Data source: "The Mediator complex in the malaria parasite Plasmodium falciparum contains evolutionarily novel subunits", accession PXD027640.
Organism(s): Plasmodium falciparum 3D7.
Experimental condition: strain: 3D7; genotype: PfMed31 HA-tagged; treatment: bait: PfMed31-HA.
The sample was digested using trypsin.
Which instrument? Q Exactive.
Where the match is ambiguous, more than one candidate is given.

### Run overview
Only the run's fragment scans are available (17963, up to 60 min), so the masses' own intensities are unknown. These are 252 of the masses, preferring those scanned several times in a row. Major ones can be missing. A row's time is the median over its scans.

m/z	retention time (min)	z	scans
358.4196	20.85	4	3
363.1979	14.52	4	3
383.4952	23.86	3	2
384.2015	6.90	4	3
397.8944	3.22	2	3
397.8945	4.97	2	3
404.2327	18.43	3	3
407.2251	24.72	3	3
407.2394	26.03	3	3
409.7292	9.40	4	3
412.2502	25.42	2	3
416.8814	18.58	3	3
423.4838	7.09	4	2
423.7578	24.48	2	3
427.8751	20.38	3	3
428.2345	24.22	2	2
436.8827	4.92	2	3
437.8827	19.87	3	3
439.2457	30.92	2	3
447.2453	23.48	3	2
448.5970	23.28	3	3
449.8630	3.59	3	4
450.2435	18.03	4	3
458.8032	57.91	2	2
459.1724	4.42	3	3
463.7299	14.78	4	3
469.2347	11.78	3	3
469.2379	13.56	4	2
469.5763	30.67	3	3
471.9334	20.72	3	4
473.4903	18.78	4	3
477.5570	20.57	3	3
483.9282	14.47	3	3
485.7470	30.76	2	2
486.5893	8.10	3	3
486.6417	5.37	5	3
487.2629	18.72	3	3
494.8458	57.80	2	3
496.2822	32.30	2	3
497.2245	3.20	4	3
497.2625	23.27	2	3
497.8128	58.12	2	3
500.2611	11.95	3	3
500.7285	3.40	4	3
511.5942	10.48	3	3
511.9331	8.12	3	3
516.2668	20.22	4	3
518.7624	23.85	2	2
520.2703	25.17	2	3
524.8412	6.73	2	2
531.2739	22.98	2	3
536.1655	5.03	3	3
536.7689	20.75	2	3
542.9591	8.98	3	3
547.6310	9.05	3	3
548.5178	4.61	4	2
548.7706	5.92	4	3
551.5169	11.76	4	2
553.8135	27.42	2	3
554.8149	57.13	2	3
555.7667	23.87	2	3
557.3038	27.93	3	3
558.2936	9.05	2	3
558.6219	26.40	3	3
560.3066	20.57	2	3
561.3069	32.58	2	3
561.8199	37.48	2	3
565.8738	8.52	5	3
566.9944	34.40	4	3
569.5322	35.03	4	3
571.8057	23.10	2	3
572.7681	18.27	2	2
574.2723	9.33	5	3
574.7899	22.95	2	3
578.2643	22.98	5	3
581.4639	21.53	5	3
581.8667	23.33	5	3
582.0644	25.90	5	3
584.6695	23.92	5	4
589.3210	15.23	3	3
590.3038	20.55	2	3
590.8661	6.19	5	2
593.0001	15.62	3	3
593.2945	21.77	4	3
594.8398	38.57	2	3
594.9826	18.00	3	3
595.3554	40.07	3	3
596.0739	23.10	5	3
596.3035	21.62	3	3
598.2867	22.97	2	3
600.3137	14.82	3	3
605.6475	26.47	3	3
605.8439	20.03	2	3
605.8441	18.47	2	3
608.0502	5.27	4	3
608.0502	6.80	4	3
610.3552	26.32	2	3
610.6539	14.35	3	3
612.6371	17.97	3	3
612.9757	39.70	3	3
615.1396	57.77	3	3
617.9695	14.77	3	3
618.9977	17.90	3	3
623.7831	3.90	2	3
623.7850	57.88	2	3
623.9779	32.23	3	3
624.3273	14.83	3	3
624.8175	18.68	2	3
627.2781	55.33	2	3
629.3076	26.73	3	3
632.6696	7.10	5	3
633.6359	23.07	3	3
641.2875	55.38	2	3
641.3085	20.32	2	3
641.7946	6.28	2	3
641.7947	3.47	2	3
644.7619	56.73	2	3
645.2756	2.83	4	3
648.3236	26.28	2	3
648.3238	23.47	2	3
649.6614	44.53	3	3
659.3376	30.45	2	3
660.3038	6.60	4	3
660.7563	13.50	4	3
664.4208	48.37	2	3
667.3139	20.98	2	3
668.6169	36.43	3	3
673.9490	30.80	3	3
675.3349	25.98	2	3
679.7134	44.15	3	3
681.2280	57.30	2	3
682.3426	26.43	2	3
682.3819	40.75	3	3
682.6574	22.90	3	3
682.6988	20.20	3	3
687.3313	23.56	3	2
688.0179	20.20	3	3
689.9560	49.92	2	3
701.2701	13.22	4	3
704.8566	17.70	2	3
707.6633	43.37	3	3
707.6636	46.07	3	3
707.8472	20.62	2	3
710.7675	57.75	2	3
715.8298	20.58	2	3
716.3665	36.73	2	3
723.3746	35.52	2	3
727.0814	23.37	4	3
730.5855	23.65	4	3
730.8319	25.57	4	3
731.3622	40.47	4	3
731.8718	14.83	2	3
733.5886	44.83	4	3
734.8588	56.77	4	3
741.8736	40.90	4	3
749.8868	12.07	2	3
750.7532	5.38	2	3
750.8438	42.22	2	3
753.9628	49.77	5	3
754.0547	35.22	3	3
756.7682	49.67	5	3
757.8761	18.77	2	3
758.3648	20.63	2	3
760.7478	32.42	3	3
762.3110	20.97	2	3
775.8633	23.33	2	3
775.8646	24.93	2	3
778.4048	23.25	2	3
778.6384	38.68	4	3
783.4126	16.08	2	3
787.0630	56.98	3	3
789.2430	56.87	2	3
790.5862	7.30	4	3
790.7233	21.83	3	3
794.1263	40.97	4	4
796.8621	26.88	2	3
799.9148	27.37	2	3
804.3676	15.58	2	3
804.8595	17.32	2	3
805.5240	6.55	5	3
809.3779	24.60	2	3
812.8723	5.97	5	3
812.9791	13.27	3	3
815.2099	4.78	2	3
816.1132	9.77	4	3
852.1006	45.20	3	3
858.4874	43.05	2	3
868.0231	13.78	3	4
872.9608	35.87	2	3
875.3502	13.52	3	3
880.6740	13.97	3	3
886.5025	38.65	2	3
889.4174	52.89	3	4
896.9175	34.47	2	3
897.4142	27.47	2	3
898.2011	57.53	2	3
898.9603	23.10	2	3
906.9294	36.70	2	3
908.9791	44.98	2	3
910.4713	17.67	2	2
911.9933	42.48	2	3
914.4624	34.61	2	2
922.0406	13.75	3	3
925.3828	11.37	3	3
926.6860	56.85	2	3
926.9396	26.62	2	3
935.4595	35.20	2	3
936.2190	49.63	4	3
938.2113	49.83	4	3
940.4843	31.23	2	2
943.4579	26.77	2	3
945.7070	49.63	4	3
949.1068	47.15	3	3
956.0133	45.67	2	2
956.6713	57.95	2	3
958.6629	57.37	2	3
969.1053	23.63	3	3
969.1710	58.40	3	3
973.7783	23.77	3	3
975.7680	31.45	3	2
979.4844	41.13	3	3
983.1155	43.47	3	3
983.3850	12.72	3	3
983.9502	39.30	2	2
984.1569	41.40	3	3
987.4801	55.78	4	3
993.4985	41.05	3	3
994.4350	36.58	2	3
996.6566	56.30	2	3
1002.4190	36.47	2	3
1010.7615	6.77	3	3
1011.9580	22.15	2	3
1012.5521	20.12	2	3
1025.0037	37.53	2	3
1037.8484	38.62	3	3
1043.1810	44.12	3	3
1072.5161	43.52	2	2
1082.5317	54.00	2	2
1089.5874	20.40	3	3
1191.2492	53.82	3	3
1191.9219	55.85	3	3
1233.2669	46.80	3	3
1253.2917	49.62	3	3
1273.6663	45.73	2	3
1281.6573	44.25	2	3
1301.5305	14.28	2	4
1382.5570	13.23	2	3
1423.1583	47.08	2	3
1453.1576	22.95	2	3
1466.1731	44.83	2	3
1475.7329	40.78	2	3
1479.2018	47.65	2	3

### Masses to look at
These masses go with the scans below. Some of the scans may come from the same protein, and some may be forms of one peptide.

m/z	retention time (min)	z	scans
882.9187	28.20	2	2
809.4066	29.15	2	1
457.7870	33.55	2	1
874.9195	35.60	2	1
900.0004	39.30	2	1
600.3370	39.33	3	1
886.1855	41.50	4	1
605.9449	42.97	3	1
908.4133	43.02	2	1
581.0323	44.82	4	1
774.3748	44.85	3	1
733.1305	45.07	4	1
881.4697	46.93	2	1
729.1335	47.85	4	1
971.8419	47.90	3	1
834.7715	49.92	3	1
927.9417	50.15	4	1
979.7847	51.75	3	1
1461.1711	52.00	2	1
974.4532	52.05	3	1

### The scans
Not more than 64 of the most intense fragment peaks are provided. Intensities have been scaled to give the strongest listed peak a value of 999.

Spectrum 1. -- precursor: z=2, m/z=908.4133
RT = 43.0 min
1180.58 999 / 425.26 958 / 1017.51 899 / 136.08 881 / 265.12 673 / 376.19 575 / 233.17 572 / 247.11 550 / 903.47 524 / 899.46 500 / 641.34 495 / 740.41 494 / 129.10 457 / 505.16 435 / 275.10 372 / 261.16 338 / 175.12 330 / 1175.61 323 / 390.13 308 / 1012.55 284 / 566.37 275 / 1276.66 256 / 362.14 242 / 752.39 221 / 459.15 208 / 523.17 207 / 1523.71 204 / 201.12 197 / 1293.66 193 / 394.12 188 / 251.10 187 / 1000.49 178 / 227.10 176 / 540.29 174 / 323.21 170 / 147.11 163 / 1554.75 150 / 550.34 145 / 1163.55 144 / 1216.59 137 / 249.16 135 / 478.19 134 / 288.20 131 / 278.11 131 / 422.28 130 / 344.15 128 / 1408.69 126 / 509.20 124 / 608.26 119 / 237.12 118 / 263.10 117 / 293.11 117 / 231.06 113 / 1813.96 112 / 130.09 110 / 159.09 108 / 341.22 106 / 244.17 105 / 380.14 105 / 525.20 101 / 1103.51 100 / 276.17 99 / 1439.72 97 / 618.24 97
Assigned peaks: 1180.58 [y9] | 425.26 [y3] | 1017.51 [y8] | 136.08 [imm(Y)] | 265.12 [a2] | 903.47 [y7] | 641.34 [y5] | 740.41 [y6] | 505.16 [b4-H2O] | 275.10 [b2-H2O] | 175.12 [y1] | 390.13 [b3-H2O] | 523.17 [b4] | 1523.71 [y12] | 201.12 [int(VT)] | 1293.66 [y10] | 394.12 [int(YDD)] | 1000.49 [y8-NH3] | 540.29 [y4] | 1163.55 [y9-NH3] | 288.20 [y2] | 278.11 [int(YN)] | 344.15 [int(DDL)] | 1408.69 [y11] | 293.11 [b2] | 231.06 [int(DD)] | 380.14 [a3] | 618.24 [b5-H2O]
Call: EYDDLYNYVTDHLR [99%]

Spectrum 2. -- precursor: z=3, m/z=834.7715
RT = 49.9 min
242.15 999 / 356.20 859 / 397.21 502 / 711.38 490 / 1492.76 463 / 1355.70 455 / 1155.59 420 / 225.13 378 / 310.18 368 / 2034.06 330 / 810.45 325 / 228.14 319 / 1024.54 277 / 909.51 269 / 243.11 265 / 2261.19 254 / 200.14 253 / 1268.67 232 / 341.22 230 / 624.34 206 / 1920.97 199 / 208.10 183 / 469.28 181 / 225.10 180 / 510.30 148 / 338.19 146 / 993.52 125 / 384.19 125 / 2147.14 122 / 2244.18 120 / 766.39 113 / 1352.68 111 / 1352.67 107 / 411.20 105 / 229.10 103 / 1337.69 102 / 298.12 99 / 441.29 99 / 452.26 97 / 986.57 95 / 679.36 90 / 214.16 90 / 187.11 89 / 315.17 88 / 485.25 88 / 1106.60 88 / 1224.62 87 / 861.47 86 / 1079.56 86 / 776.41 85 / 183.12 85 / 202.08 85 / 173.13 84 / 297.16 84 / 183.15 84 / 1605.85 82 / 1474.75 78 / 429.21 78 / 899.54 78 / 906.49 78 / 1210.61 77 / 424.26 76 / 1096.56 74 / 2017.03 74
Assigned peaks: 242.15 [b2] | 356.20 [b3] | 397.21 [y3] | 711.38 [y6] | 1492.76 [y13] | 1355.70 [y12] | 1155.59 [y10] | 225.13 [b2-NH3] | 310.18 [y2] | 2034.06 [y18] | 228.14 [int(NL)] | 1024.54 [y9] | 909.51 [y8] | 243.11 [int(QN)] | 2261.19 [y20] | 200.14 [int(NL-CO)] | 1268.67 [y11] | 341.22 [int(NLL)] | 624.34 [y5] | 1920.97 [y17] | 469.28 [b4] | 225.10 [int(HS)] | 510.30 [y4] | 338.19 [b3-H2O] | 2147.14 [y19] | 2244.18 [y20-NH3] | 229.10 [int(NN)] | 1337.69 [y12-H2O] | 441.29 [a4] | 452.26 [b4-NH3] | 214.16 [a2] | 187.11 [int(VS)] | 315.17 [int(NSL)] | 202.08 [int(NS)] | 297.16 [int(NSL-H2O)] | 1605.85 [y14] | 1474.75 [y13-H2O] | 429.21 [int(LNNS)] | 2017.03 [y18-NH3]
Call: IQNLLNNSLHSIMDVVSNLSYK [99%]

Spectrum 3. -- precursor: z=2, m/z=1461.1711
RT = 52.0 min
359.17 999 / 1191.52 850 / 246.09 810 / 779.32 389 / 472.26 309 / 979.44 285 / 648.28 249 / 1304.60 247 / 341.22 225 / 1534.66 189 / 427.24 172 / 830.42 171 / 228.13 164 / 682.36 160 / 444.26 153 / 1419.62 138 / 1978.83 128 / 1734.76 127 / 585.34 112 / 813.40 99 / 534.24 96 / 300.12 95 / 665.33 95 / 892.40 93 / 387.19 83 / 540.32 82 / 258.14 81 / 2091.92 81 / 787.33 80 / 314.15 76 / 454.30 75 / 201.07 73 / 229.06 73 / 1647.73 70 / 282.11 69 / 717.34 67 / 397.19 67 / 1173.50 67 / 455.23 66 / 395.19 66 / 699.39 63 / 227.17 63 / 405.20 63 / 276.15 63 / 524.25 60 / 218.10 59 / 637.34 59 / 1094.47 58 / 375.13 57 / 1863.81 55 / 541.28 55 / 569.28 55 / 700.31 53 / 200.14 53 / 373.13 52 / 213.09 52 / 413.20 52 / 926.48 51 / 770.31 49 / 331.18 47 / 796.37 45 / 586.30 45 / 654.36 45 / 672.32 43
Assigned peaks: 359.17 [b3] | 1191.52 [y10] | 246.09 [b2] | 779.32 [y6] | 472.26 [b4] | 979.44 [y8] | 648.28 [y5] | 1304.60 [y11] | 341.22 [int(NLI)] | 1534.66 [y13] | 830.42 [b7] | 228.13 [int(NL)] | 682.36 [b6-NH3] | 444.26 [a4] | 1419.62 [y12] | 1978.83 [y17] | 1734.76 [y15] | 585.34 [b5] | 813.40 [b7-NH3] | 534.24 [y4] | 300.12 [int(PDS)] | 892.40 [y7] | 387.19 [y3-H2O] | 258.14 [y2-H2O] | 2091.92 [y18] | 454.30 [int(NLIL)] | 229.06 [b2-NH3] | 1647.73 [y14] | 282.11 [int(PDS-H2O)] | 1173.50 [y10-H2O] | 455.23 [b4-NH3] | 699.39 [b6] | 227.17 [int(LI)] | 405.20 [y3] | 276.15 [y2] | 218.10 [a2] | 1094.47 [y9] | 375.13 [int(MNE)] | 1863.81 [y16] | 200.14 [int(NL-CO)] | 373.13 [int(NEE)] | 213.09 [int(PD)] | 413.20 [int(LPDS)] | 926.48 [b8-NH3] | 331.18 [a3]
Call: MNLILNMIDESIDDLPDSIMNEEEK [99%]

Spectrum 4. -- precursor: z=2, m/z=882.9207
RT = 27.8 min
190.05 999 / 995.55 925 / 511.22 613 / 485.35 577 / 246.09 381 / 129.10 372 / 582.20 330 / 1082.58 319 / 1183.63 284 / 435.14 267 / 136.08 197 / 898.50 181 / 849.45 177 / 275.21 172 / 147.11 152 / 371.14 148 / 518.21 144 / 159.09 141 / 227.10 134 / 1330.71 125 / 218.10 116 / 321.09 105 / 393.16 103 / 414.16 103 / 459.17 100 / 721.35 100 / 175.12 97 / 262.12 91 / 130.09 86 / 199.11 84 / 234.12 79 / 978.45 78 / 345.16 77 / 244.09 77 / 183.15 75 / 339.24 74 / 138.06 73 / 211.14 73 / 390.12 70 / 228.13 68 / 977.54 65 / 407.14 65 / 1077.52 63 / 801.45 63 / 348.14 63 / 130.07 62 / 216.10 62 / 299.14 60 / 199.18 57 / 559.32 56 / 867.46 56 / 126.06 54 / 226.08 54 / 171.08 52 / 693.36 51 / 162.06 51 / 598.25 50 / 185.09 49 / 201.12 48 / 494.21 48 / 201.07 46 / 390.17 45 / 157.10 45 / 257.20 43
Assigned peaks: 190.05 [b1] | 995.55 [y9] | 511.22 [int(PPSND)] | 485.35 [y4] | 246.09 [int(MN)] | 129.10 [y1-H2O] | 582.20 [b4] | 1082.58 [y10] | 1183.63 [y11] | 435.14 [b3] | 898.50 [y8] | 275.21 [y2] | 147.11 [y1] | 371.14 [b3-CH4SO] | 518.21 [b4-CH4SO] | 1330.71 [y12] | 218.10 [int(MN-CO)] | 321.09 [b2] | 393.16 [int(MNF)] | 414.16 [int(PSND)] | 262.12 [int(NF)] | 130.09 [y1-NH3] | 234.12 [int(NF-CO)] | 183.15 [int(PI-CO)] | 339.24 [int(PIK)] | 211.14 [int(PI)] | 977.54 [y9-H2O] | 407.14 [a3] | 801.45 [y7] | 162.06 [a1] | 185.09 [int(SP)] | 494.21 [int(MNFT)] | 157.10 [int(SP-CO)] | 257.20 [y2-H2O]
Call: [Acetyl]-M[Oxidation]MNFTSPPSNDPIKK [95%] / [Acetyl]-MM[Oxidation]NFTSPPSNDPIKK [5%]
Same sequence; the site is what is uncertain.

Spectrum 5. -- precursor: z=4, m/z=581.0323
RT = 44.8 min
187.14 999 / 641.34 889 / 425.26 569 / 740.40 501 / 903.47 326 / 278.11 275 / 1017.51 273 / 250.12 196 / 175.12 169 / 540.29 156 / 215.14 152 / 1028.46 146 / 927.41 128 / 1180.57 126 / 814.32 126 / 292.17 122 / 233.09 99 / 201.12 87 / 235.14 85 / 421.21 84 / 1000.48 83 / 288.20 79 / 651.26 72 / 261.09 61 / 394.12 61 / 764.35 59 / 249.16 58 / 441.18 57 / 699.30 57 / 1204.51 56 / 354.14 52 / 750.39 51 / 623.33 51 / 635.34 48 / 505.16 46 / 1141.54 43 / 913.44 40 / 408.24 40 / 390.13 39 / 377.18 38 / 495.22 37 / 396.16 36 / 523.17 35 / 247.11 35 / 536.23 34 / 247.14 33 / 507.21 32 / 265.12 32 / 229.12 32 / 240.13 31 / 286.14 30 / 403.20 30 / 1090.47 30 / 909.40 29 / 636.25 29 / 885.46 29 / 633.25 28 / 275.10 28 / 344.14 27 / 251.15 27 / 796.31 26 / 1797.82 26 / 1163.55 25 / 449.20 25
Compared with scan 1, this peptide measures about 505.29 Da heavier. Shared peaks include that scan's y2, y3, y4, y5, y6, y7, y8 and y9. Shifted by that mass: that scan's b4 to 1028.46 (b8 here).
Assigned peaks: 187.14 [a2] | 641.34 [y5] | 425.26 [y3] | 740.40 [y6] | 903.47 [y7] | 278.11 [int(YN)] | 1017.51 [y8] | 250.12 [int(YN-CO)] | 175.12 [y1] | 540.29 [y4] | 215.14 [b2] | 1028.46 [b8] | 1180.57 [y9] | 292.17 [int(YK)] | 201.12 [int(VT)] | 421.21 [int(YKE)] | 1000.48 [y8-NH3] | 288.20 [y2] | 394.12 [int(YDD)] | 441.18 [int(YNY)] | 354.14 [int(TDH)] | 623.33 [y5-H2O] | 635.34 [b5] | 1141.54 [b9] | 408.24 [y3-NH3] | 377.18 [int(NYV)] | 523.17 [int(EYDD)] | 536.23 [int(KEYD)] | 507.21 [int(YDDL)] | 229.12 [int(DL)] | 403.20 [int(YKE-H2O)] | 885.46 [y7-H2O] | 344.14 [int(DDL)] | 251.15 [int(HL)] | 1797.82 [y14-H2O] | 1163.55 [y9-NH3]
Call: TLYKEYDDLYNYVTDHLR [99%]

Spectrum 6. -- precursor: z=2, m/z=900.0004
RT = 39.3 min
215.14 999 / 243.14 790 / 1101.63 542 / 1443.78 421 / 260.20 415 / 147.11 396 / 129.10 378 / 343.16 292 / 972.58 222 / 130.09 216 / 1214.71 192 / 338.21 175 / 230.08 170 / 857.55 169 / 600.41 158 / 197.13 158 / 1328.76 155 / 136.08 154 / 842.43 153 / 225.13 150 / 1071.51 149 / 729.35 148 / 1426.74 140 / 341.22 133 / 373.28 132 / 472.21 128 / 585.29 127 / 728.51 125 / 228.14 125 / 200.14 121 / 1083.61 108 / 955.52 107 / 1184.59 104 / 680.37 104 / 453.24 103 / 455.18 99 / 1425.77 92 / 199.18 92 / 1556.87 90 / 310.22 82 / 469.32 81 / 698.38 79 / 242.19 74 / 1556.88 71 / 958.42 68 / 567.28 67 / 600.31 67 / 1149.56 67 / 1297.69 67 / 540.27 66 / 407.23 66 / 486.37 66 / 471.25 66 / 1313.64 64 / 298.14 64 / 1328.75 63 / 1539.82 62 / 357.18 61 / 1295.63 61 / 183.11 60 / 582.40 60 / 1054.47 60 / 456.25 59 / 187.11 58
Assigned peaks: 215.14 [a2] | 243.14 [b2] | 1101.63 [y9] | 1443.78 [y12] | 260.20 [y2] | 147.11 [y1] | 129.10 [y1-H2O] | 343.16 [int(IDN)] | 972.58 [y8] | 130.09 [y1-NH3] | 1214.71 [y10] | 338.21 [b3-H2O] | 230.08 [int(DN)] | 857.55 [y7] | 600.41 [y5] | 225.13 [b2-H2O] | 1071.51 [b9] | 341.22 [int(NLI)] | 373.28 [y3] | 472.21 [int(DNIE)] | 585.29 [b5] | 728.51 [y6] | 228.14 [int(NI)] | 200.14 [int(NI-CO)] | 1083.61 [y9-H2O] | 680.37 [b6-H2O] | 453.24 [b4-H2O] | 1425.77 [y12-H2O] | 1556.87 [y13] | 469.32 [int(KNLI)] | 698.38 [b6] | 242.19 [y2-H2O] | 567.28 [b5-H2O] | 486.37 [y4] | 471.25 [b4] | 1313.64 [b11] | 1328.75 [y11] | 1539.82 [b13] | 357.18 [int(NIE)] | 1295.63 [b11-H2O] | 1054.47 [b9-NH3] | 456.25 [int(LIDN)]
Call: ELIDNIEDEKNLIIK [90%]

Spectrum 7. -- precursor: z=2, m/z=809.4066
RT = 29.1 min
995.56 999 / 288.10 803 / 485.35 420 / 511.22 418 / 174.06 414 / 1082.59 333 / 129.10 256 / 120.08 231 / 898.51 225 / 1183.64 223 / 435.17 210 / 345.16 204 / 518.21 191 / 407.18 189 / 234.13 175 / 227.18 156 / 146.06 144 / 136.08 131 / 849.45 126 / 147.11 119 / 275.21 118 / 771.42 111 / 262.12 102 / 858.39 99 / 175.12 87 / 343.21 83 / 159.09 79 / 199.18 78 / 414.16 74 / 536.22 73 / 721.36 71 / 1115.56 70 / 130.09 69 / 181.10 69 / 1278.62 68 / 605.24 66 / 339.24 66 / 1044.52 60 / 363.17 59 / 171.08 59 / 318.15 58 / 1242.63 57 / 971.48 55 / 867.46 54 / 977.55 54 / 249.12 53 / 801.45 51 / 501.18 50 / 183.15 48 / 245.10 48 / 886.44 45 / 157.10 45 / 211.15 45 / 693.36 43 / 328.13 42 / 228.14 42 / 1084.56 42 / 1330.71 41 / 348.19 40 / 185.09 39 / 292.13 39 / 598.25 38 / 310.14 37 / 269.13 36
Against scan 4, the neutral mass is about 147.03 Da lighter. The peaks in common include scan 4's y2, y4, y7, y8, y9, y10, y11 and y12. Moved by the same mass: that scan's b2 to 174.06 (b1 here), b3 to 288.10 (b2 here), b4 to 435.17 (b3 here).
Assigned peaks: 995.56 [y9] | 288.10 [b2] | 485.35 [y4] | 511.22 [int(PPSND)] | 174.06 [b1] | 1082.59 [y10] | 129.10 [y1-H2O] | 120.08 [imm(F)] | 898.51 [y8] | 1183.64 [y11] | 435.17 [b3] | 345.16 [int(NFT-H2O)] | 518.21 [b4-H2O] | 407.18 [a3] | 234.13 [int(NF-CO)] | 146.06 [a1] | 147.11 [y1] | 275.21 [y2] | 262.12 [int(NF)] | 414.16 [int(PSND)] | 536.22 [b4] | 130.09 [y1-NH3] | 605.24 [b5-H2O] | 339.24 [int(PIK)] | 363.17 [int(NFT)] | 977.55 [y9-H2O] | 249.12 [int(FT)] | 801.45 [y7] | 183.15 [int(PI-CO)] | 157.10 [int(SP-CO)] | 211.15 [int(PI)] | 1330.71 [y12] | 185.09 [int(SP)]
Call: [Acetyl]-MNFTSPPSNDPIKK [90%]

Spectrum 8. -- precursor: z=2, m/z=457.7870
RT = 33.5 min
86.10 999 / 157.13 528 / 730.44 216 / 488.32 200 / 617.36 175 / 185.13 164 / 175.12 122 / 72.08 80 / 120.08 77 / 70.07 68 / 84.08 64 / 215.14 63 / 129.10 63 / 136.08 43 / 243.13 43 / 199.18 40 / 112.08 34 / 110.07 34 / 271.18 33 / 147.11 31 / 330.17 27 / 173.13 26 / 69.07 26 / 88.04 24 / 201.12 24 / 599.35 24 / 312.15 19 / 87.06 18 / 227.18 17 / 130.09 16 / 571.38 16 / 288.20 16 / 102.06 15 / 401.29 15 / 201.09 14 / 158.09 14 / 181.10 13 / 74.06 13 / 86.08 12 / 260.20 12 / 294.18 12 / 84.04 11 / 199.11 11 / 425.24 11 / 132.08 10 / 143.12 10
Assigned peaks: 86.10 [imm(L/I)] | 157.13 [a2] | 730.44 [y6] | 488.32 [y4] | 617.36 [y5] | 185.13 [b2] | 175.12 [y1] | 215.14 [int(IE-CO)] | 243.13 [int(IE)] | 199.18 [int(II-CO)] | 271.18 [y2-NH3] | 330.17 [int(IES)] | 173.13 [int(SL-CO)] | 201.12 [int(SL)] | 599.35 [y5-H2O] | 312.15 [int(IES-H2O)] | 227.18 [int(II)] | 288.20 [y2] | 102.06 [imm(E)] | 401.29 [y3] | 158.09 [y1-NH3] | 84.04 [imm(E-H2O)]
Call: AIIESLLR [99%]

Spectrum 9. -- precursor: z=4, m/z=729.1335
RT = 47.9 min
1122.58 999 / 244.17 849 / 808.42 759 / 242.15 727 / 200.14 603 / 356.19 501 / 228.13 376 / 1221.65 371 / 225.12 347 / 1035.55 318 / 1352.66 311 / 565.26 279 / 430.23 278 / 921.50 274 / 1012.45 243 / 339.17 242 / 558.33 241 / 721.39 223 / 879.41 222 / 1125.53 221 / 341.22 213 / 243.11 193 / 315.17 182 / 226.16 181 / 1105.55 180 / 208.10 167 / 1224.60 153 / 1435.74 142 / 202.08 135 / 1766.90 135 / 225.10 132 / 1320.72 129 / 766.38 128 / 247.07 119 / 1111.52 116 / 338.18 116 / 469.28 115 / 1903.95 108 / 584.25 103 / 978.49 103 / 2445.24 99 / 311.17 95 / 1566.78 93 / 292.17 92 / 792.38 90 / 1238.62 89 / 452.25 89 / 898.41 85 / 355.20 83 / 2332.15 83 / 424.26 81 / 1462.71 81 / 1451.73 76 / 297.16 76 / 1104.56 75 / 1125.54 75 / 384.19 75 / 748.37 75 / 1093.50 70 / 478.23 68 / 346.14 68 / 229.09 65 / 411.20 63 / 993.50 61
Against scan 2, this peptide measures about 411.21 Da heavier. Recurring here: scan 2's b2, b3 and b4. Shifted by that mass: scan 2's y2 to 721.39 (y6 here), y3 to 808.42 (y7 here), y4 to 921.50 (y8 here), y5 to 1035.55 (y9 here), y6 to 1122.58 (y10 here).
Assigned peaks: 1122.58 [y10] | 244.17 [y2] | 808.42 [y7] | 242.15 [b2] | 200.14 [int(NL-CO)] | 356.19 [b3] | 228.13 [int(NL)] | 1221.65 [y11] | 225.12 [b2-NH3] | 1035.55 [y9] | 430.23 [y4] | 921.50 [y8] | 339.17 [b3-NH3] | 558.33 [y5] | 721.39 [y6] | 341.22 [int(NLL)] | 243.11 [int(QN)] | 315.17 [int(NSL)] | 226.16 [y2-H2O] | 1105.55 [y10-NH3] | 1435.74 [y13] | 202.08 [int(NS)] | 1766.90 [y16] | 225.10 [int(HS)] | 1320.72 [y12] | 247.07 [int(MD)] | 338.18 [b3-H2O] | 469.28 [b4] | 1903.95 [y17] | 2445.24 [y22] | 1566.78 [y14] | 292.17 [int(YK)] | 452.25 [b4-NH3] | 355.20 [y3-H2O] | 2332.15 [y21] | 297.16 [int(NSL-H2O)] | 1104.56 [y10-H2O] | 478.23 [int(NLSY)] | 346.14 [int(MDV)] | 229.09 [int(NN)]
Call: IQNLLNNSLHSIMDVVSNLSYKGEPK [99%]

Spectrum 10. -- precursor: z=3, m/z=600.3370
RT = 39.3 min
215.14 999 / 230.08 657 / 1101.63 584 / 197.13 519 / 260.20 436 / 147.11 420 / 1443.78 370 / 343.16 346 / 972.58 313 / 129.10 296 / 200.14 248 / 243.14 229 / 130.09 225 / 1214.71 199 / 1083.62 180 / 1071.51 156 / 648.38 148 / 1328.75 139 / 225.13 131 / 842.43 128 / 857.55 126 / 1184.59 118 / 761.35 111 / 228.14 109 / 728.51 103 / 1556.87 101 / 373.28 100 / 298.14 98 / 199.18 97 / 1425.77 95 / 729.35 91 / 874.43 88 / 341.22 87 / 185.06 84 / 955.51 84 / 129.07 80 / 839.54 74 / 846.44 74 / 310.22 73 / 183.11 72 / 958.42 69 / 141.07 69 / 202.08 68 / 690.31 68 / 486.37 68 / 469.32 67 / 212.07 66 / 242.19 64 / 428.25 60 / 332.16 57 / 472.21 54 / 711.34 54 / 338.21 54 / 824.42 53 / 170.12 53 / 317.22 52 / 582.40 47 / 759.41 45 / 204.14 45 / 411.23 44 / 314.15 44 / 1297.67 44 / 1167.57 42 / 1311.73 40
The same neutral mass as scan 6, in a different charge state and at about the same time. The peaks in common include scan 6's y6, y7, y8, y9, y10, y11, y12 and y13.
Assigned peaks: 215.14 [a2] | 230.08 [int(DN)] | 1101.63 [y9] | 260.20 [y2] | 147.11 [y1] | 1443.78 [y12] | 343.16 [int(IDN)] | 972.58 [y8] | 129.10 [y1-H2O] | 200.14 [int(NI-CO)] | 243.14 [b2] | 130.09 [y1-NH3] | 1214.71 [y10] | 1083.62 [y9-H2O] | 1328.75 [y11] | 225.13 [b2-H2O] | 857.55 [y7] | 228.14 [int(NI)] | 728.51 [y6] | 1556.87 [y13] | 373.28 [y3] | 1425.77 [y12-H2O] | 341.22 [int(NLI)] | 839.54 [y7-H2O] | 202.08 [int(DN-CO)] | 486.37 [y4] | 469.32 [int(KNLI)] | 242.19 [y2-H2O] | 472.21 [int(DNIE)] | 338.21 [b3-H2O] | 1311.73 [y11-NH3]
Call: ELIDNIEDEKNLIIK [90%]

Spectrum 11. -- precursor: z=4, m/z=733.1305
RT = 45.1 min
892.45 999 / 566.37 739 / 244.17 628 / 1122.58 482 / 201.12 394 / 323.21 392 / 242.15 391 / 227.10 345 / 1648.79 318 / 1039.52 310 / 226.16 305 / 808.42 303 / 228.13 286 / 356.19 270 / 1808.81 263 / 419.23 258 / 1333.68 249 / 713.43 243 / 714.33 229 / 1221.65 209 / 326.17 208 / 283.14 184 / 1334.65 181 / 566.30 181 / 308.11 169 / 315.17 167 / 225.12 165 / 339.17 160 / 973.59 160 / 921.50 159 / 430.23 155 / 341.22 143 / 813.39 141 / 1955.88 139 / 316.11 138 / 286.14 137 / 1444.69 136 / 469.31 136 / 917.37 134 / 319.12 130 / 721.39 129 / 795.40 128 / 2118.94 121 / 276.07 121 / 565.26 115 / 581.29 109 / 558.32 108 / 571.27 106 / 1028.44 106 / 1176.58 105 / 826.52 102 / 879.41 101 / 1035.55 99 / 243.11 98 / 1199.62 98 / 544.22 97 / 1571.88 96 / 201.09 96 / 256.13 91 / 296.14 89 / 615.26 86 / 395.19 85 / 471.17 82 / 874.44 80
Relative to scan 9, this peptide measures about 15.99 Da heavier. Shared peaks include that scan's y4, y5, y6, y7, y8, y9, y10 and y11.
Assigned peaks: 244.17 [y2] | 1122.58 [y10] | 242.15 [b2] | 226.16 [y2-H2O] | 808.42 [y7] | 356.19 [b3] | 1221.65 [y11] | 315.17 [int(NSL)] | 225.12 [b2-NH3] | 339.17 [b3-NH3] | 921.50 [y8] | 430.23 [y4] | 341.22 [int(NLL)] | 721.39 [y6] | 558.32 [y5] | 1035.55 [y9]
Call: IQNLLNNSLHSIM[Oxidation]DVVSNLSYKGEPK [90%]

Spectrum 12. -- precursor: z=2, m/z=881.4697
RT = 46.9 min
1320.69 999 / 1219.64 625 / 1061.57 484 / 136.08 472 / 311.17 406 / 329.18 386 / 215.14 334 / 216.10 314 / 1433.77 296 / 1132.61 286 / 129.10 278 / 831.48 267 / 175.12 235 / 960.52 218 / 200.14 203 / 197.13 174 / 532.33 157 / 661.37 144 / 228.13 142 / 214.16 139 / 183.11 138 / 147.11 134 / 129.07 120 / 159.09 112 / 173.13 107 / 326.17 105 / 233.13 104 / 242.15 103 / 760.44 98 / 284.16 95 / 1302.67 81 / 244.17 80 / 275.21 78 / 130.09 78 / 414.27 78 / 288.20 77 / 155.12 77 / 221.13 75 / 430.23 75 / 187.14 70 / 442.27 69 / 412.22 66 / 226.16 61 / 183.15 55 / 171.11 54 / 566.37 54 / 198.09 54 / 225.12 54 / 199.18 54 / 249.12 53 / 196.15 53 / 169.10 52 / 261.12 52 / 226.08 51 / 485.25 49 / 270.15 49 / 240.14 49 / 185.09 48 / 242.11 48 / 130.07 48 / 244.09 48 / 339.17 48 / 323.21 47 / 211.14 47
Assigned peaks: 1320.69 [y12] | 1219.64 [y11] | 1061.57 [y9] | 311.17 [b3-H2O] | 329.18 [b3] | 215.14 [int(IT)] | 216.10 [int(SQ)] | 1433.77 [y13] | 1132.61 [y10] | 831.48 [y7] | 175.12 [y1] | 960.52 [y8] | 197.13 [int(IT-H2O)] | 532.33 [y4] | 661.37 [y5] | 214.16 [int(QI-CO)] | 183.11 [b2-H2O] | 173.13 [a2] | 242.15 [int(QI)] | 760.44 [y6] | 1302.67 [y12-H2O] | 414.27 [a4] | 288.20 [y2] | 430.23 [int(SQIT)] | 187.14 [int(IT-CO)] | 442.27 [b4] | 171.11 [int(AV)] | 198.09 [int(SQ-H2O)]
Call: LSQITSATEAVEMILR [99%]

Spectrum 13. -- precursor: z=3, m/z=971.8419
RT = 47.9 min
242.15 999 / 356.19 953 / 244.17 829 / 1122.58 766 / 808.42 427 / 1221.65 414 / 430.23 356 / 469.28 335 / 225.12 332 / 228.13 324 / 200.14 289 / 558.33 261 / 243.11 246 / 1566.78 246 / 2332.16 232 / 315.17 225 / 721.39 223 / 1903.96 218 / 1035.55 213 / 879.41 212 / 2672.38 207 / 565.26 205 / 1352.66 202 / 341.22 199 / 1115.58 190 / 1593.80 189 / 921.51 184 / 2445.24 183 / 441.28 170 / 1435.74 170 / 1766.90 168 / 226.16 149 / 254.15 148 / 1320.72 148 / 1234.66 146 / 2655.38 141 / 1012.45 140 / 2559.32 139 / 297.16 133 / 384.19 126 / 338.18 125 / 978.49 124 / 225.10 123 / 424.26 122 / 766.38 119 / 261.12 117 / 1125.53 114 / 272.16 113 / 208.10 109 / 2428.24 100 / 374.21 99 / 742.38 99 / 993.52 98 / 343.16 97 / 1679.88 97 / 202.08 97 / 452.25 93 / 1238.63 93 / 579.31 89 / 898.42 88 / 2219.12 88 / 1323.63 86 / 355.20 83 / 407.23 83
Same neutral mass as scan 9, in a different charge state and at about the same time. The peaks in common include scan 9's y11, y12, y13, y14, y16, y17, y21 and y22.
Assigned peaks: 242.15 [b2] | 356.19 [b3] | 244.17 [y2] | 1122.58 [y10] | 808.42 [y7] | 1221.65 [y11] | 430.23 [y4] | 469.28 [b4] | 225.12 [b2-NH3] | 228.13 [int(NL)] | 200.14 [int(NL-CO)] | 558.33 [y5] | 243.11 [int(QN)] | 1566.78 [y14] | 2332.16 [y21] | 315.17 [int(NSL)] | 721.39 [y6] | 1903.96 [y17] | 1035.55 [y9] | 2672.38 [y24] | 341.22 [int(NLL)] | 1593.80 [b14] | 921.51 [y8] | 2445.24 [y22] | 441.28 [a4] | 1435.74 [y13] | 1766.90 [y16] | 226.16 [y2-H2O] | 1320.72 [y12] | 1234.66 [b11] | 297.16 [int(NSL-H2O)] | 338.18 [b3-H2O] | 225.10 [int(HS)] | 2428.24 [y22-NH3] | 1679.88 [y15] | 202.08 [int(NS)] | 452.25 [b4-NH3] | 355.20 [y3-H2O]
Call: IQNLLNNSLHSIMDVVSNLSYKGEPK [99%]

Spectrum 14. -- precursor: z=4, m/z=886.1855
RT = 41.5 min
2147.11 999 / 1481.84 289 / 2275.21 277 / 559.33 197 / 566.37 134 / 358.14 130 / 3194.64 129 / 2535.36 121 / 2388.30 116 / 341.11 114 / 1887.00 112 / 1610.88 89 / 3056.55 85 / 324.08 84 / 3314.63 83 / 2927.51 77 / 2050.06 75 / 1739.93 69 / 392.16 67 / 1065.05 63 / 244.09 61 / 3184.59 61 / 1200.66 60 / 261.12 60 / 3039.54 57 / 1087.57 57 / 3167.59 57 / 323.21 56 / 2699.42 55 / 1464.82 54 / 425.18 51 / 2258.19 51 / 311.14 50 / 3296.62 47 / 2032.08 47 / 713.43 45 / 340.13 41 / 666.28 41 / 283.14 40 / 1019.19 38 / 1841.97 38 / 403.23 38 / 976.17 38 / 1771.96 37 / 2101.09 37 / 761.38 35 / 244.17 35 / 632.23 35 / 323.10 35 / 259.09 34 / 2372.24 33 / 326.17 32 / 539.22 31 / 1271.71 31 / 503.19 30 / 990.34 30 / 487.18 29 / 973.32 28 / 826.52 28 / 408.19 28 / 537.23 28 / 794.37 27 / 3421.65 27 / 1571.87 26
Assigned peaks: 2147.11 [y17] | 1481.84 [y12] | 2275.21 [y18] | 559.33 [y4] | 358.14 [b3] | 2535.36 [y20] | 2388.30 [y19] | 341.11 [b3-NH3] | 1887.00 [y15] | 1610.88 [y13] | 2050.06 [y16] | 1739.93 [y14] | 392.16 [int(NNY)] | 1065.05 [y17-H2O^2] | 244.09 [int(NE)] | 3184.59 [y25] | 261.12 [int(PY)] | 3167.59 [y25-NH3] | 1464.82 [y12-NH3] | 425.18 [int(NYF)] | 2258.19 [y18-NH3] | 311.14 [int(YF)] | 3296.62 [y26-NH3] | 340.13 [b3-H2O] | 666.28 [int(PYFEE)] | 283.14 [int(YF-CO)] | 1019.19 [y24^3] | 403.23 [y3] | 976.17 [y23^3] | 259.09 [int(EE)] | 539.22 [int(NNYF)] | 1271.71 [y10] | 990.34 [b8-NH3] | 487.18 [b4] | 408.19 [int(PYF)] | 537.23 [int(PYFE)]
Call: NNEEENNYFIKPYFEEPLKNEILDRVER [99%]

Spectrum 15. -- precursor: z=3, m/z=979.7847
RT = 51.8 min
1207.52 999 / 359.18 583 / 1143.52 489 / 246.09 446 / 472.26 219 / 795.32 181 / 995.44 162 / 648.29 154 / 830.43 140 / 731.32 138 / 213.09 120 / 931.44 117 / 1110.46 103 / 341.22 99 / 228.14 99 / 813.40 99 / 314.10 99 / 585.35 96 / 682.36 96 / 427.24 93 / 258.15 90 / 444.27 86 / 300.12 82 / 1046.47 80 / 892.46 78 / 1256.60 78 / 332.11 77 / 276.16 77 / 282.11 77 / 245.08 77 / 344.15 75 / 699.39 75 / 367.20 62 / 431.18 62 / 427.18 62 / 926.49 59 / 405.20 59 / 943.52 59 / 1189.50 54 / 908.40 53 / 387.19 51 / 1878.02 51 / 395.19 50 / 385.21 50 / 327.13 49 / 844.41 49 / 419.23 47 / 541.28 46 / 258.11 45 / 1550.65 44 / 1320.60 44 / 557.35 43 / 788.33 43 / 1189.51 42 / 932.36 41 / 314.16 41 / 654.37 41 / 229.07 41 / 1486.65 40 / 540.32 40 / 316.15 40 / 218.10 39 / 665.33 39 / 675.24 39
Against scan 3, the neutral mass is about 16.00 Da heavier. Recurring here: that scan's b3, b4, b5, b6, b7, y2, y3 and y5. Moved by the same mass: that scan's y6 to 795.32, y7 to 908.40, y8 to 995.44, y9 to 1110.46, y10 to 1207.52.
Assigned peaks: 1207.52 [y10] | 359.18 [b3] | 1143.52 [y10-CH4SO] | 246.09 [b2] | 472.26 [b4] | 795.32 [y6] | 995.44 [y8] | 648.29 [y5] | 830.43 [b7] | 731.32 [y6-CH4SO] | 213.09 [int(PD)] | 931.44 [y8-CH4SO] | 1110.46 [y9] | 341.22 [int(NLI)] | 228.14 [int(NL)] | 813.40 [b7-NH3] | 314.10 [int(DES-H2O)] | 585.35 [b5] | 682.36 [b6-NH3] | 258.15 [y2-H2O] | 444.27 [a4] | 300.12 [int(PDS)] | 1046.47 [y9-CH4SO] | 1256.60 [b11-H2O] | 332.11 [int(DES)] | 276.16 [y2] | 282.11 [int(PDS-H2O)] | 245.08 [int(DE)] | 344.15 [int(IDD)] | 699.39 [b6] | 431.18 [int(SIDD)] | 926.49 [b8-NH3] | 405.20 [y3] | 943.52 [b8] | 908.40 [y7] | 387.19 [y3-H2O] | 844.41 [y7-CH4SO] | 1550.65 [y13] | 1320.60 [y11] | 557.35 [a5] | 1189.51 [y10-H2O] | 229.07 [b2-NH3] | 1486.65 [y13-CH4SO] | 316.15 [int(SID)] | 218.10 [a2]
Call: MNLILNMIDESIDDLPDSIM[Oxidation]NEEEK [99%]

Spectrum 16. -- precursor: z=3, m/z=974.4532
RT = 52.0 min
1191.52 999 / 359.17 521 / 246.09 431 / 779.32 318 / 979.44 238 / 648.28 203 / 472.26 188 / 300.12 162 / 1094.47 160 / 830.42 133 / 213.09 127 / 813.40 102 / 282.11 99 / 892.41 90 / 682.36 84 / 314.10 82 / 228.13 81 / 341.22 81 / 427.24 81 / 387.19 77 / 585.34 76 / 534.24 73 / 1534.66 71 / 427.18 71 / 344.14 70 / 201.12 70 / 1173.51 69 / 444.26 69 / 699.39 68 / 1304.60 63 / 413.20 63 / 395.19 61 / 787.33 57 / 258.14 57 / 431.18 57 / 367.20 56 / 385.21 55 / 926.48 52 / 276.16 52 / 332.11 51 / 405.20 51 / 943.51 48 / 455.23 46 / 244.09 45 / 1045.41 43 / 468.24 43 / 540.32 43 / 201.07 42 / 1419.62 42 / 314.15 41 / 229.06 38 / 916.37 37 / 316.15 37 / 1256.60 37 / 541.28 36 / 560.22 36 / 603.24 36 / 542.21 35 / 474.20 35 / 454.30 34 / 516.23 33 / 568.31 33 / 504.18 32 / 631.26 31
Same neutral mass as scan 3, at another charge and at about the same time. The peaks in common include scan 3's y6, y7, y8, y9, y10, y11, y12 and y13.
Assigned peaks: 1191.52 [y10] | 359.17 [b3] | 246.09 [b2] | 779.32 [y6] | 979.44 [y8] | 648.28 [y5] | 472.26 [b4] | 300.12 [int(PDS)] | 1094.47 [y9] | 830.42 [b7] | 213.09 [int(PD)] | 813.40 [b7-NH3] | 282.11 [int(PDS-H2O)] | 892.41 [y7] | 682.36 [b6-NH3] | 314.10 [int(DES-H2O)] | 228.13 [int(NL)] | 341.22 [int(NLI)] | 387.19 [y3-H2O] | 585.34 [b5] | 534.24 [y4] | 1534.66 [y13] | 344.14 [int(IDD)] | 201.12 [int(SI)] | 1173.51 [y10-H2O] | 444.26 [a4] | 699.39 [b6] | 1304.60 [y11] | 413.20 [int(LPDS)] | 258.14 [y2-H2O] | 431.18 [int(SIDD)] | 926.48 [b8-NH3] | 276.16 [y2] | 332.11 [int(DES)] | 405.20 [y3] | 943.51 [b8] | 455.23 [b4-NH3] | 244.09 [int(NE)] | 1419.62 [y12] | 229.06 [b2-NH3] | 316.15 [int(SID)] | 1256.60 [b11-H2O] | 474.20 [int(NMID)] | 454.30 [int(NLIL)] | 516.23 [y4-H2O] | 568.31 [b5-NH3] | 504.18 [int(MNEE)] | 631.26 [y5-NH3]
Call: MNLILNMIDESIDDLPDSIMNEEEK [99%]

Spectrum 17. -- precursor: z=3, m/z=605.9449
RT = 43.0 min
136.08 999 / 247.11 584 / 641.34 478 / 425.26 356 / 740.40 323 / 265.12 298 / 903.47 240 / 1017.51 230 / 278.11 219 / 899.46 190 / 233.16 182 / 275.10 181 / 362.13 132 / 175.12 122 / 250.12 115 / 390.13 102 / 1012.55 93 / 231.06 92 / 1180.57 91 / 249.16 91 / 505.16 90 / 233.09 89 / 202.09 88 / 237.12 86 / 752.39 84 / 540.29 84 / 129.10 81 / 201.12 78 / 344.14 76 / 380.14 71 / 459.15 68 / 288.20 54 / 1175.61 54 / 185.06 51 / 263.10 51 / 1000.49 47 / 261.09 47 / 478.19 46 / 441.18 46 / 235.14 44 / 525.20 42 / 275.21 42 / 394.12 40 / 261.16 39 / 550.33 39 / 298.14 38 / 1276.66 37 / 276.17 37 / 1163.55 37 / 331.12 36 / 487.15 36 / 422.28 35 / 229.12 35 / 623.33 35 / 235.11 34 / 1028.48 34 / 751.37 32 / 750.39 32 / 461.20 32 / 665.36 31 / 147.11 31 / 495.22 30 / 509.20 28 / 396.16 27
Same neutral mass as scan 1, at another charge and at about the same time. The peaks in common include scan 1's y2, y3, y4, y5, y6, y7, y8 and y9.
Assigned peaks: 136.08 [imm(Y)] | 641.34 [y5] | 425.26 [y3] | 740.40 [y6] | 265.12 [a2] | 903.47 [y7] | 1017.51 [y8] | 278.11 [int(YN)] | 275.10 [b2-H2O] | 175.12 [y1] | 250.12 [int(YN-CO)] | 390.13 [b3-H2O] | 231.06 [int(DD)] | 1180.57 [y9] | 505.16 [b4-H2O] | 540.29 [y4] | 201.12 [int(VT)] | 344.14 [int(DDL)] | 380.14 [a3] | 288.20 [y2] | 1000.49 [y8-NH3] | 441.18 [int(YNY)] | 394.12 [int(YDD)] | 1163.55 [y9-NH3] | 229.12 [int(DL)] | 623.33 [y5-H2O]
Call: EYDDLYNYVTDHLR [99%]
Further peaks fit a co-eluting peptide: LFDYTYIFSDQFKK (3+), giving 147.11 [y1] | 261.16 [b2] | 275.21 [y2] | 422.28 [y3] | 550.33 [y4] | 665.36 [y5] | 752.39 [y6] | 899.46 [y7] | 1012.55 [y8] | 1175.61 [y9] | 1276.66 [y10]

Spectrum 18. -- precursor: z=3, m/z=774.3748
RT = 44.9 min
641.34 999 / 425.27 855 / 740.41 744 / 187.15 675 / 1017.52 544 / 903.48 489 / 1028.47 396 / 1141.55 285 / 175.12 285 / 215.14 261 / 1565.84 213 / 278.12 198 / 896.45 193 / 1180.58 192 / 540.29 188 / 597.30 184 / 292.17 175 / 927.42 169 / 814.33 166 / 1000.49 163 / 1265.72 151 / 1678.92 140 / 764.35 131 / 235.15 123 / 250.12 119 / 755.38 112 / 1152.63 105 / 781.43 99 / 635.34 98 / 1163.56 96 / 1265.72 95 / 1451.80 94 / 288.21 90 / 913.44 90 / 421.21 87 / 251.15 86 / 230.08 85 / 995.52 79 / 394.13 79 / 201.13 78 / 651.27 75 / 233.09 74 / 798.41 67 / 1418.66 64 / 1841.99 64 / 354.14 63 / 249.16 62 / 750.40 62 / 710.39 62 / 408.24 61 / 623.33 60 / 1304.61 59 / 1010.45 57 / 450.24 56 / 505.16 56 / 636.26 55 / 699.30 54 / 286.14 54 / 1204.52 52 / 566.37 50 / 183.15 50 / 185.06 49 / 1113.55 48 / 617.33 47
Same neutral mass as scan 5, at another charge and at about the same time. Shared peaks include that scan's y2, y3, y4, y5, y6, y7, y8 and y9.
Assigned peaks: 641.34 [y5] | 425.27 [y3] | 740.41 [y6] | 187.15 [a2] | 1017.52 [y8] | 903.48 [y7] | 1028.47 [b8] | 1141.55 [b9] | 175.12 [y1] | 215.14 [b2] | 278.12 [int(YN)] | 1180.58 [y9] | 540.29 [y4] | 292.17 [int(YK)] | 1000.49 [y8-NH3] | 250.12 [int(YN-CO)] | 635.34 [b5] | 1163.56 [y9-NH3] | 288.21 [y2] | 913.44 [b7] | 421.21 [int(YKE)] | 251.15 [int(HL)] | 394.13 [int(YDD)] | 201.13 [int(VT)] | 798.41 [b6] | 1418.66 [b11] | 354.14 [int(TDH)] | 408.24 [y3-NH3] | 623.33 [y5-H2O] | 1304.61 [b10] | 1010.45 [b8-H2O] | 1113.55 [a9] | 617.33 [b5-H2O]
Call: TLYKEYDDLYNYVTDHLR [99%]

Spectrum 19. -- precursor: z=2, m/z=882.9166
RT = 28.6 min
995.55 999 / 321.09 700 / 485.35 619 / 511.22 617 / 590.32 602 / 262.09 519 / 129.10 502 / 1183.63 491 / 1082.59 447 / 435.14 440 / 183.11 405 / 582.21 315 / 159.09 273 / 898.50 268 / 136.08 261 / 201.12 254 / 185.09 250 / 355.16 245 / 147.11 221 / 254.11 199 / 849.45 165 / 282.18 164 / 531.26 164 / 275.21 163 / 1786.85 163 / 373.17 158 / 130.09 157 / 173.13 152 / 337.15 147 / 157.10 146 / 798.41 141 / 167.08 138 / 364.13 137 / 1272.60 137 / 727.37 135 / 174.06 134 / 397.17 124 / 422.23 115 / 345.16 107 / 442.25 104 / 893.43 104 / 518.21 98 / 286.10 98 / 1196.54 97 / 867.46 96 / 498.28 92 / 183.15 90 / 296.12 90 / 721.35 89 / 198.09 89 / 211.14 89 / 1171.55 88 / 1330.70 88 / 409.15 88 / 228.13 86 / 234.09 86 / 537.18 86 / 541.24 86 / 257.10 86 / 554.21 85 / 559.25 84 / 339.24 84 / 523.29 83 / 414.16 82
Same precursor as scan 4. A modification may sit on another residue here, which would move the fragments between the two sites. Recurring here: that scan's y1, y2, y4, y8, y9, y10, y11 and y12.
Assigned peaks: 995.55 [y9] | 321.09 [b2] | 485.35 [y4] | 511.22 [int(PPSND)] | 129.10 [y1-H2O] | 1183.63 [y11] | 1082.59 [y10] | 435.14 [b3] | 582.21 [b4] | 898.50 [y8] | 147.11 [y1] | 275.21 [y2] | 130.09 [y1-NH3] | 174.06 [b1] | 518.21 [b4-CH4SO] | 498.28 [y9^2] | 1330.70 [y12] | 409.15 [int(M[Oxidation]NF)] | 257.10 [b2-CH4SO] | 554.21 [a4] | 339.24 [int(PIK)] | 414.16 [int(PSND)]
Call: [Acetyl]-MM[Oxidation]NFTSPPSNDPIKK [95%] / [Acetyl]-M[Oxidation]MNFTSPPSNDPIKK [5%]
Same sequence; the site is what is uncertain.

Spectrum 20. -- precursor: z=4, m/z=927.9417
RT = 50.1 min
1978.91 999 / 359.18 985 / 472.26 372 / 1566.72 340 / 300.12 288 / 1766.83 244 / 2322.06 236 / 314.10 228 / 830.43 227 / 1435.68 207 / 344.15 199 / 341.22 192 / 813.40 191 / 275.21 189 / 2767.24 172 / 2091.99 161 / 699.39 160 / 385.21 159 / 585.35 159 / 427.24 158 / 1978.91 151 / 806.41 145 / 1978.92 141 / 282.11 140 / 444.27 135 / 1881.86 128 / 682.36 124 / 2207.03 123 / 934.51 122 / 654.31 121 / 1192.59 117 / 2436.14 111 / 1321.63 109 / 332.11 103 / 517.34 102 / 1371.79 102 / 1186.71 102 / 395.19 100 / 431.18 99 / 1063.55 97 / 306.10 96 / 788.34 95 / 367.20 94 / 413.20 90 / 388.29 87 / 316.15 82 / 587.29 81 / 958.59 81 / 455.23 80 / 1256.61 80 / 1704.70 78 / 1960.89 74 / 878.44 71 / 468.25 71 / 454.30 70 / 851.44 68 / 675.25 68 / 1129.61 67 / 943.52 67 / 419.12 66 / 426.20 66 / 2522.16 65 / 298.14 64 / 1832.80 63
Relative to scan 16, this peptide measures about 787.40 Da heavier. Shared peaks include scan 16's b3, b4, b5, b6, b7 and b8. Moved by the same mass: scan 16's y2 to 1063.55 (y8 here), y3 to 1192.59 (y9 here), y4 to 1321.63 (y10 here), y5 to 1435.68 (y11 here), y6 to 1566.72 (y12 here).
Assigned peaks: 359.18 [b3] | 472.26 [b4] | 1566.72 [y12] | 300.12 [int(PDS)] | 1766.83 [y14] | 2322.06 [y19] | 314.10 [int(DES-H2O)] | 830.43 [b7] | 1435.68 [y11] | 344.15 [int(IDD)] | 341.22 [int(NLI)] | 813.40 [b7-NH3] | 275.21 [y2] | 2091.99 [y17] | 699.39 [b6] | 585.35 [b5] | 1978.91 [y16] | 806.41 [y6] | 282.11 [int(PDS-H2O)] | 444.27 [a4] | 1881.86 [y15] | 682.36 [b6-NH3] | 2207.03 [y18] | 934.51 [y7] | 1192.59 [y9] | 1321.63 [y10] | 332.11 [int(DES)] | 517.34 [y4] | 395.19 [y6-NH3^2] | 431.18 [int(SIDD)] | 1063.55 [y8] | 413.20 [int(LPDS)] | 388.29 [y3] | 316.15 [int(SID)] | 455.23 [b4-NH3] | 1256.61 [b11-H2O] | 1960.89 [y16-H2O] | 454.30 [int(NLIL)] | 943.52 [b8] | 419.12 [int(C[Carbamidomethyl]EE)] | 2522.16 [y21] | 298.14 [int(SID-H2O)]
Call: MNLILNMIDESIDDLPDSIMNEEEKC[Carbamidomethyl]EEIKK [99%]

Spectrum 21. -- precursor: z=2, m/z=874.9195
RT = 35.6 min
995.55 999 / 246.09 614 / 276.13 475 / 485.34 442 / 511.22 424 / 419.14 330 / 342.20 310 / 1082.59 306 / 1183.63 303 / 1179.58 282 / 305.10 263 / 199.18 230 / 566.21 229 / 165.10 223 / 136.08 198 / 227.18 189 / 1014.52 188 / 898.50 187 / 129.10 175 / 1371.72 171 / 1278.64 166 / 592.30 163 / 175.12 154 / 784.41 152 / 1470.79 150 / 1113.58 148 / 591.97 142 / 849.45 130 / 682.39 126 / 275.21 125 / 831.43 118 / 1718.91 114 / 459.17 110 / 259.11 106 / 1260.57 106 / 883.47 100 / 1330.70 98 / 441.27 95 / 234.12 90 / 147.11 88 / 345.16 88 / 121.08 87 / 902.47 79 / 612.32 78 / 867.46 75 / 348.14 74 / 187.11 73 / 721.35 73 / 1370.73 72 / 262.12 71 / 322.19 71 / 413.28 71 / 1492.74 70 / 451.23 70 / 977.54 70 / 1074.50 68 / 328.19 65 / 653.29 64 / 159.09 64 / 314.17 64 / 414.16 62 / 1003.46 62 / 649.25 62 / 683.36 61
Relative to scan 19, this peptide measures about 15.99 Da lighter. The peaks in common include that scan's y1, y2, y4, y8, y9, y10, y11 and y12. Moved by the same mass: that scan's b2 to 305.10, b3 to 419.14, b4 to 566.21.
Assigned peaks: 995.55 [y9] | 485.34 [y4] | 511.22 [int(PPSND)] | 419.14 [b3] | 1082.59 [y10] | 1183.63 [y11] | 305.10 [b2] | 566.21 [b4] | 898.50 [y8] | 129.10 [y1-H2O] | 275.21 [y2] | 1330.70 [y12] | 147.11 [y1] | 977.54 [y9-H2O] | 414.16 [int(PSND)] | 649.25 [b5-H2O]
Call: [Acetyl]-MMNFTSPPSNDPIKK [99%]

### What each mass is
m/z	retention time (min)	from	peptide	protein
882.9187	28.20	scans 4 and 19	[Acetyl]-M[Oxidation]MNFTSPPSNDPIKK (site uncertain)	Mediator of RNA polymerase II transcription subunit 21, putative (Q8IIA0)
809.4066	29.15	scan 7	[Acetyl]-MNFTSPPSNDPIKK	Mediator of RNA polymerase II transcription subunit 21, putative (Q8IIA0)
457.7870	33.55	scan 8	AIIESLLR	Heat shock protein 101 (Q8IIJ8)
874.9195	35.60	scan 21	[Acetyl]-MMNFTSPPSNDPIKK	Mediator of RNA polymerase II transcription subunit 21, putative (Q8IIA0)
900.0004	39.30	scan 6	ELIDNIEDEKNLIIK	Mediator of RNA polymerase II transcription subunit 21, putative (Q8IIA0)
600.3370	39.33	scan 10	ELIDNIEDEKNLIIK	Mediator of RNA polymerase II transcription subunit 21, putative (Q8IIA0)
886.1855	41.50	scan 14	NNEEENNYFIKPYFEEPLKNEILDRVER	Mediator of RNA polymerase II transcription subunit 21, putative (Q8IIA0)
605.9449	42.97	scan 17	EYDDLYNYVTDHLR	Mediator of RNA polymerase II transcription subunit 21, putative (Q8IIA0)
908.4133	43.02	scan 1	EYDDLYNYVTDHLR	Mediator of RNA polymerase II transcription subunit 21, putative (Q8IIA0)
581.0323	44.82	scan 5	TLYKEYDDLYNYVTDHLR	Mediator of RNA polymerase II transcription subunit 21, putative (Q8IIA0)
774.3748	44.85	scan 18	TLYKEYDDLYNYVTDHLR	Mediator of RNA polymerase II transcription subunit 21, putative (Q8IIA0)
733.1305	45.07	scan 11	IQNLLNNSLHSIM[Oxidation]DVVSNLSYKGEPK	Mediator of RNA polymerase II transcription subunit 21, putative (Q8IIA0)
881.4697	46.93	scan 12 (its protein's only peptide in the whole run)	LSQITSATEAVEMILR	CCT-beta (O97247) (rests on one peptide)
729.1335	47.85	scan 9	IQNLLNNSLHSIMDVVSNLSYKGEPK	Mediator of RNA polymerase II transcription subunit 21, putative (Q8IIA0)
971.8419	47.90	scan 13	IQNLLNNSLHSIMDVVSNLSYKGEPK	Mediator of RNA polymerase II transcription subunit 21, putative (Q8IIA0)
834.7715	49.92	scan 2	IQNLLNNSLHSIMDVVSNLSYK	Mediator of RNA polymerase II transcription subunit 21, putative (Q8IIA0)
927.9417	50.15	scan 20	MNLILNMIDESIDDLPDSIMNEEEKC[Carbamidomethyl]EEIKK	Mediator of RNA polymerase II transcription subunit 21, putative (Q8IIA0)
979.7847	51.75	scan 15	MNLILNMIDESIDDLPDSIM[Oxidation]NEEEK	Mediator of RNA polymerase II transcription subunit 21, putative (Q8IIA0)
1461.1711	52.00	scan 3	MNLILNMIDESIDDLPDSIMNEEEK	Mediator of RNA polymerase II transcription subunit 21, putative (Q8IIA0)
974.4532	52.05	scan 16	MNLILNMIDESIDDLPDSIMNEEEK	Mediator of RNA polymerase II transcription subunit 21, putative (Q8IIA0)

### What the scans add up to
- Scans 1, 2, 3, 4, 5, 6, 7, 9, 10, 11, 13, 14, 15, 16, 17, 18, 19, 20 and 21: 10 peptides of Mediator of RNA polymerase II transcription subunit 21, putative (PF3D7_1126400, Q8IIA0). These scans cover residues 1-41, 70-143 and 157-174 of its 181 residues.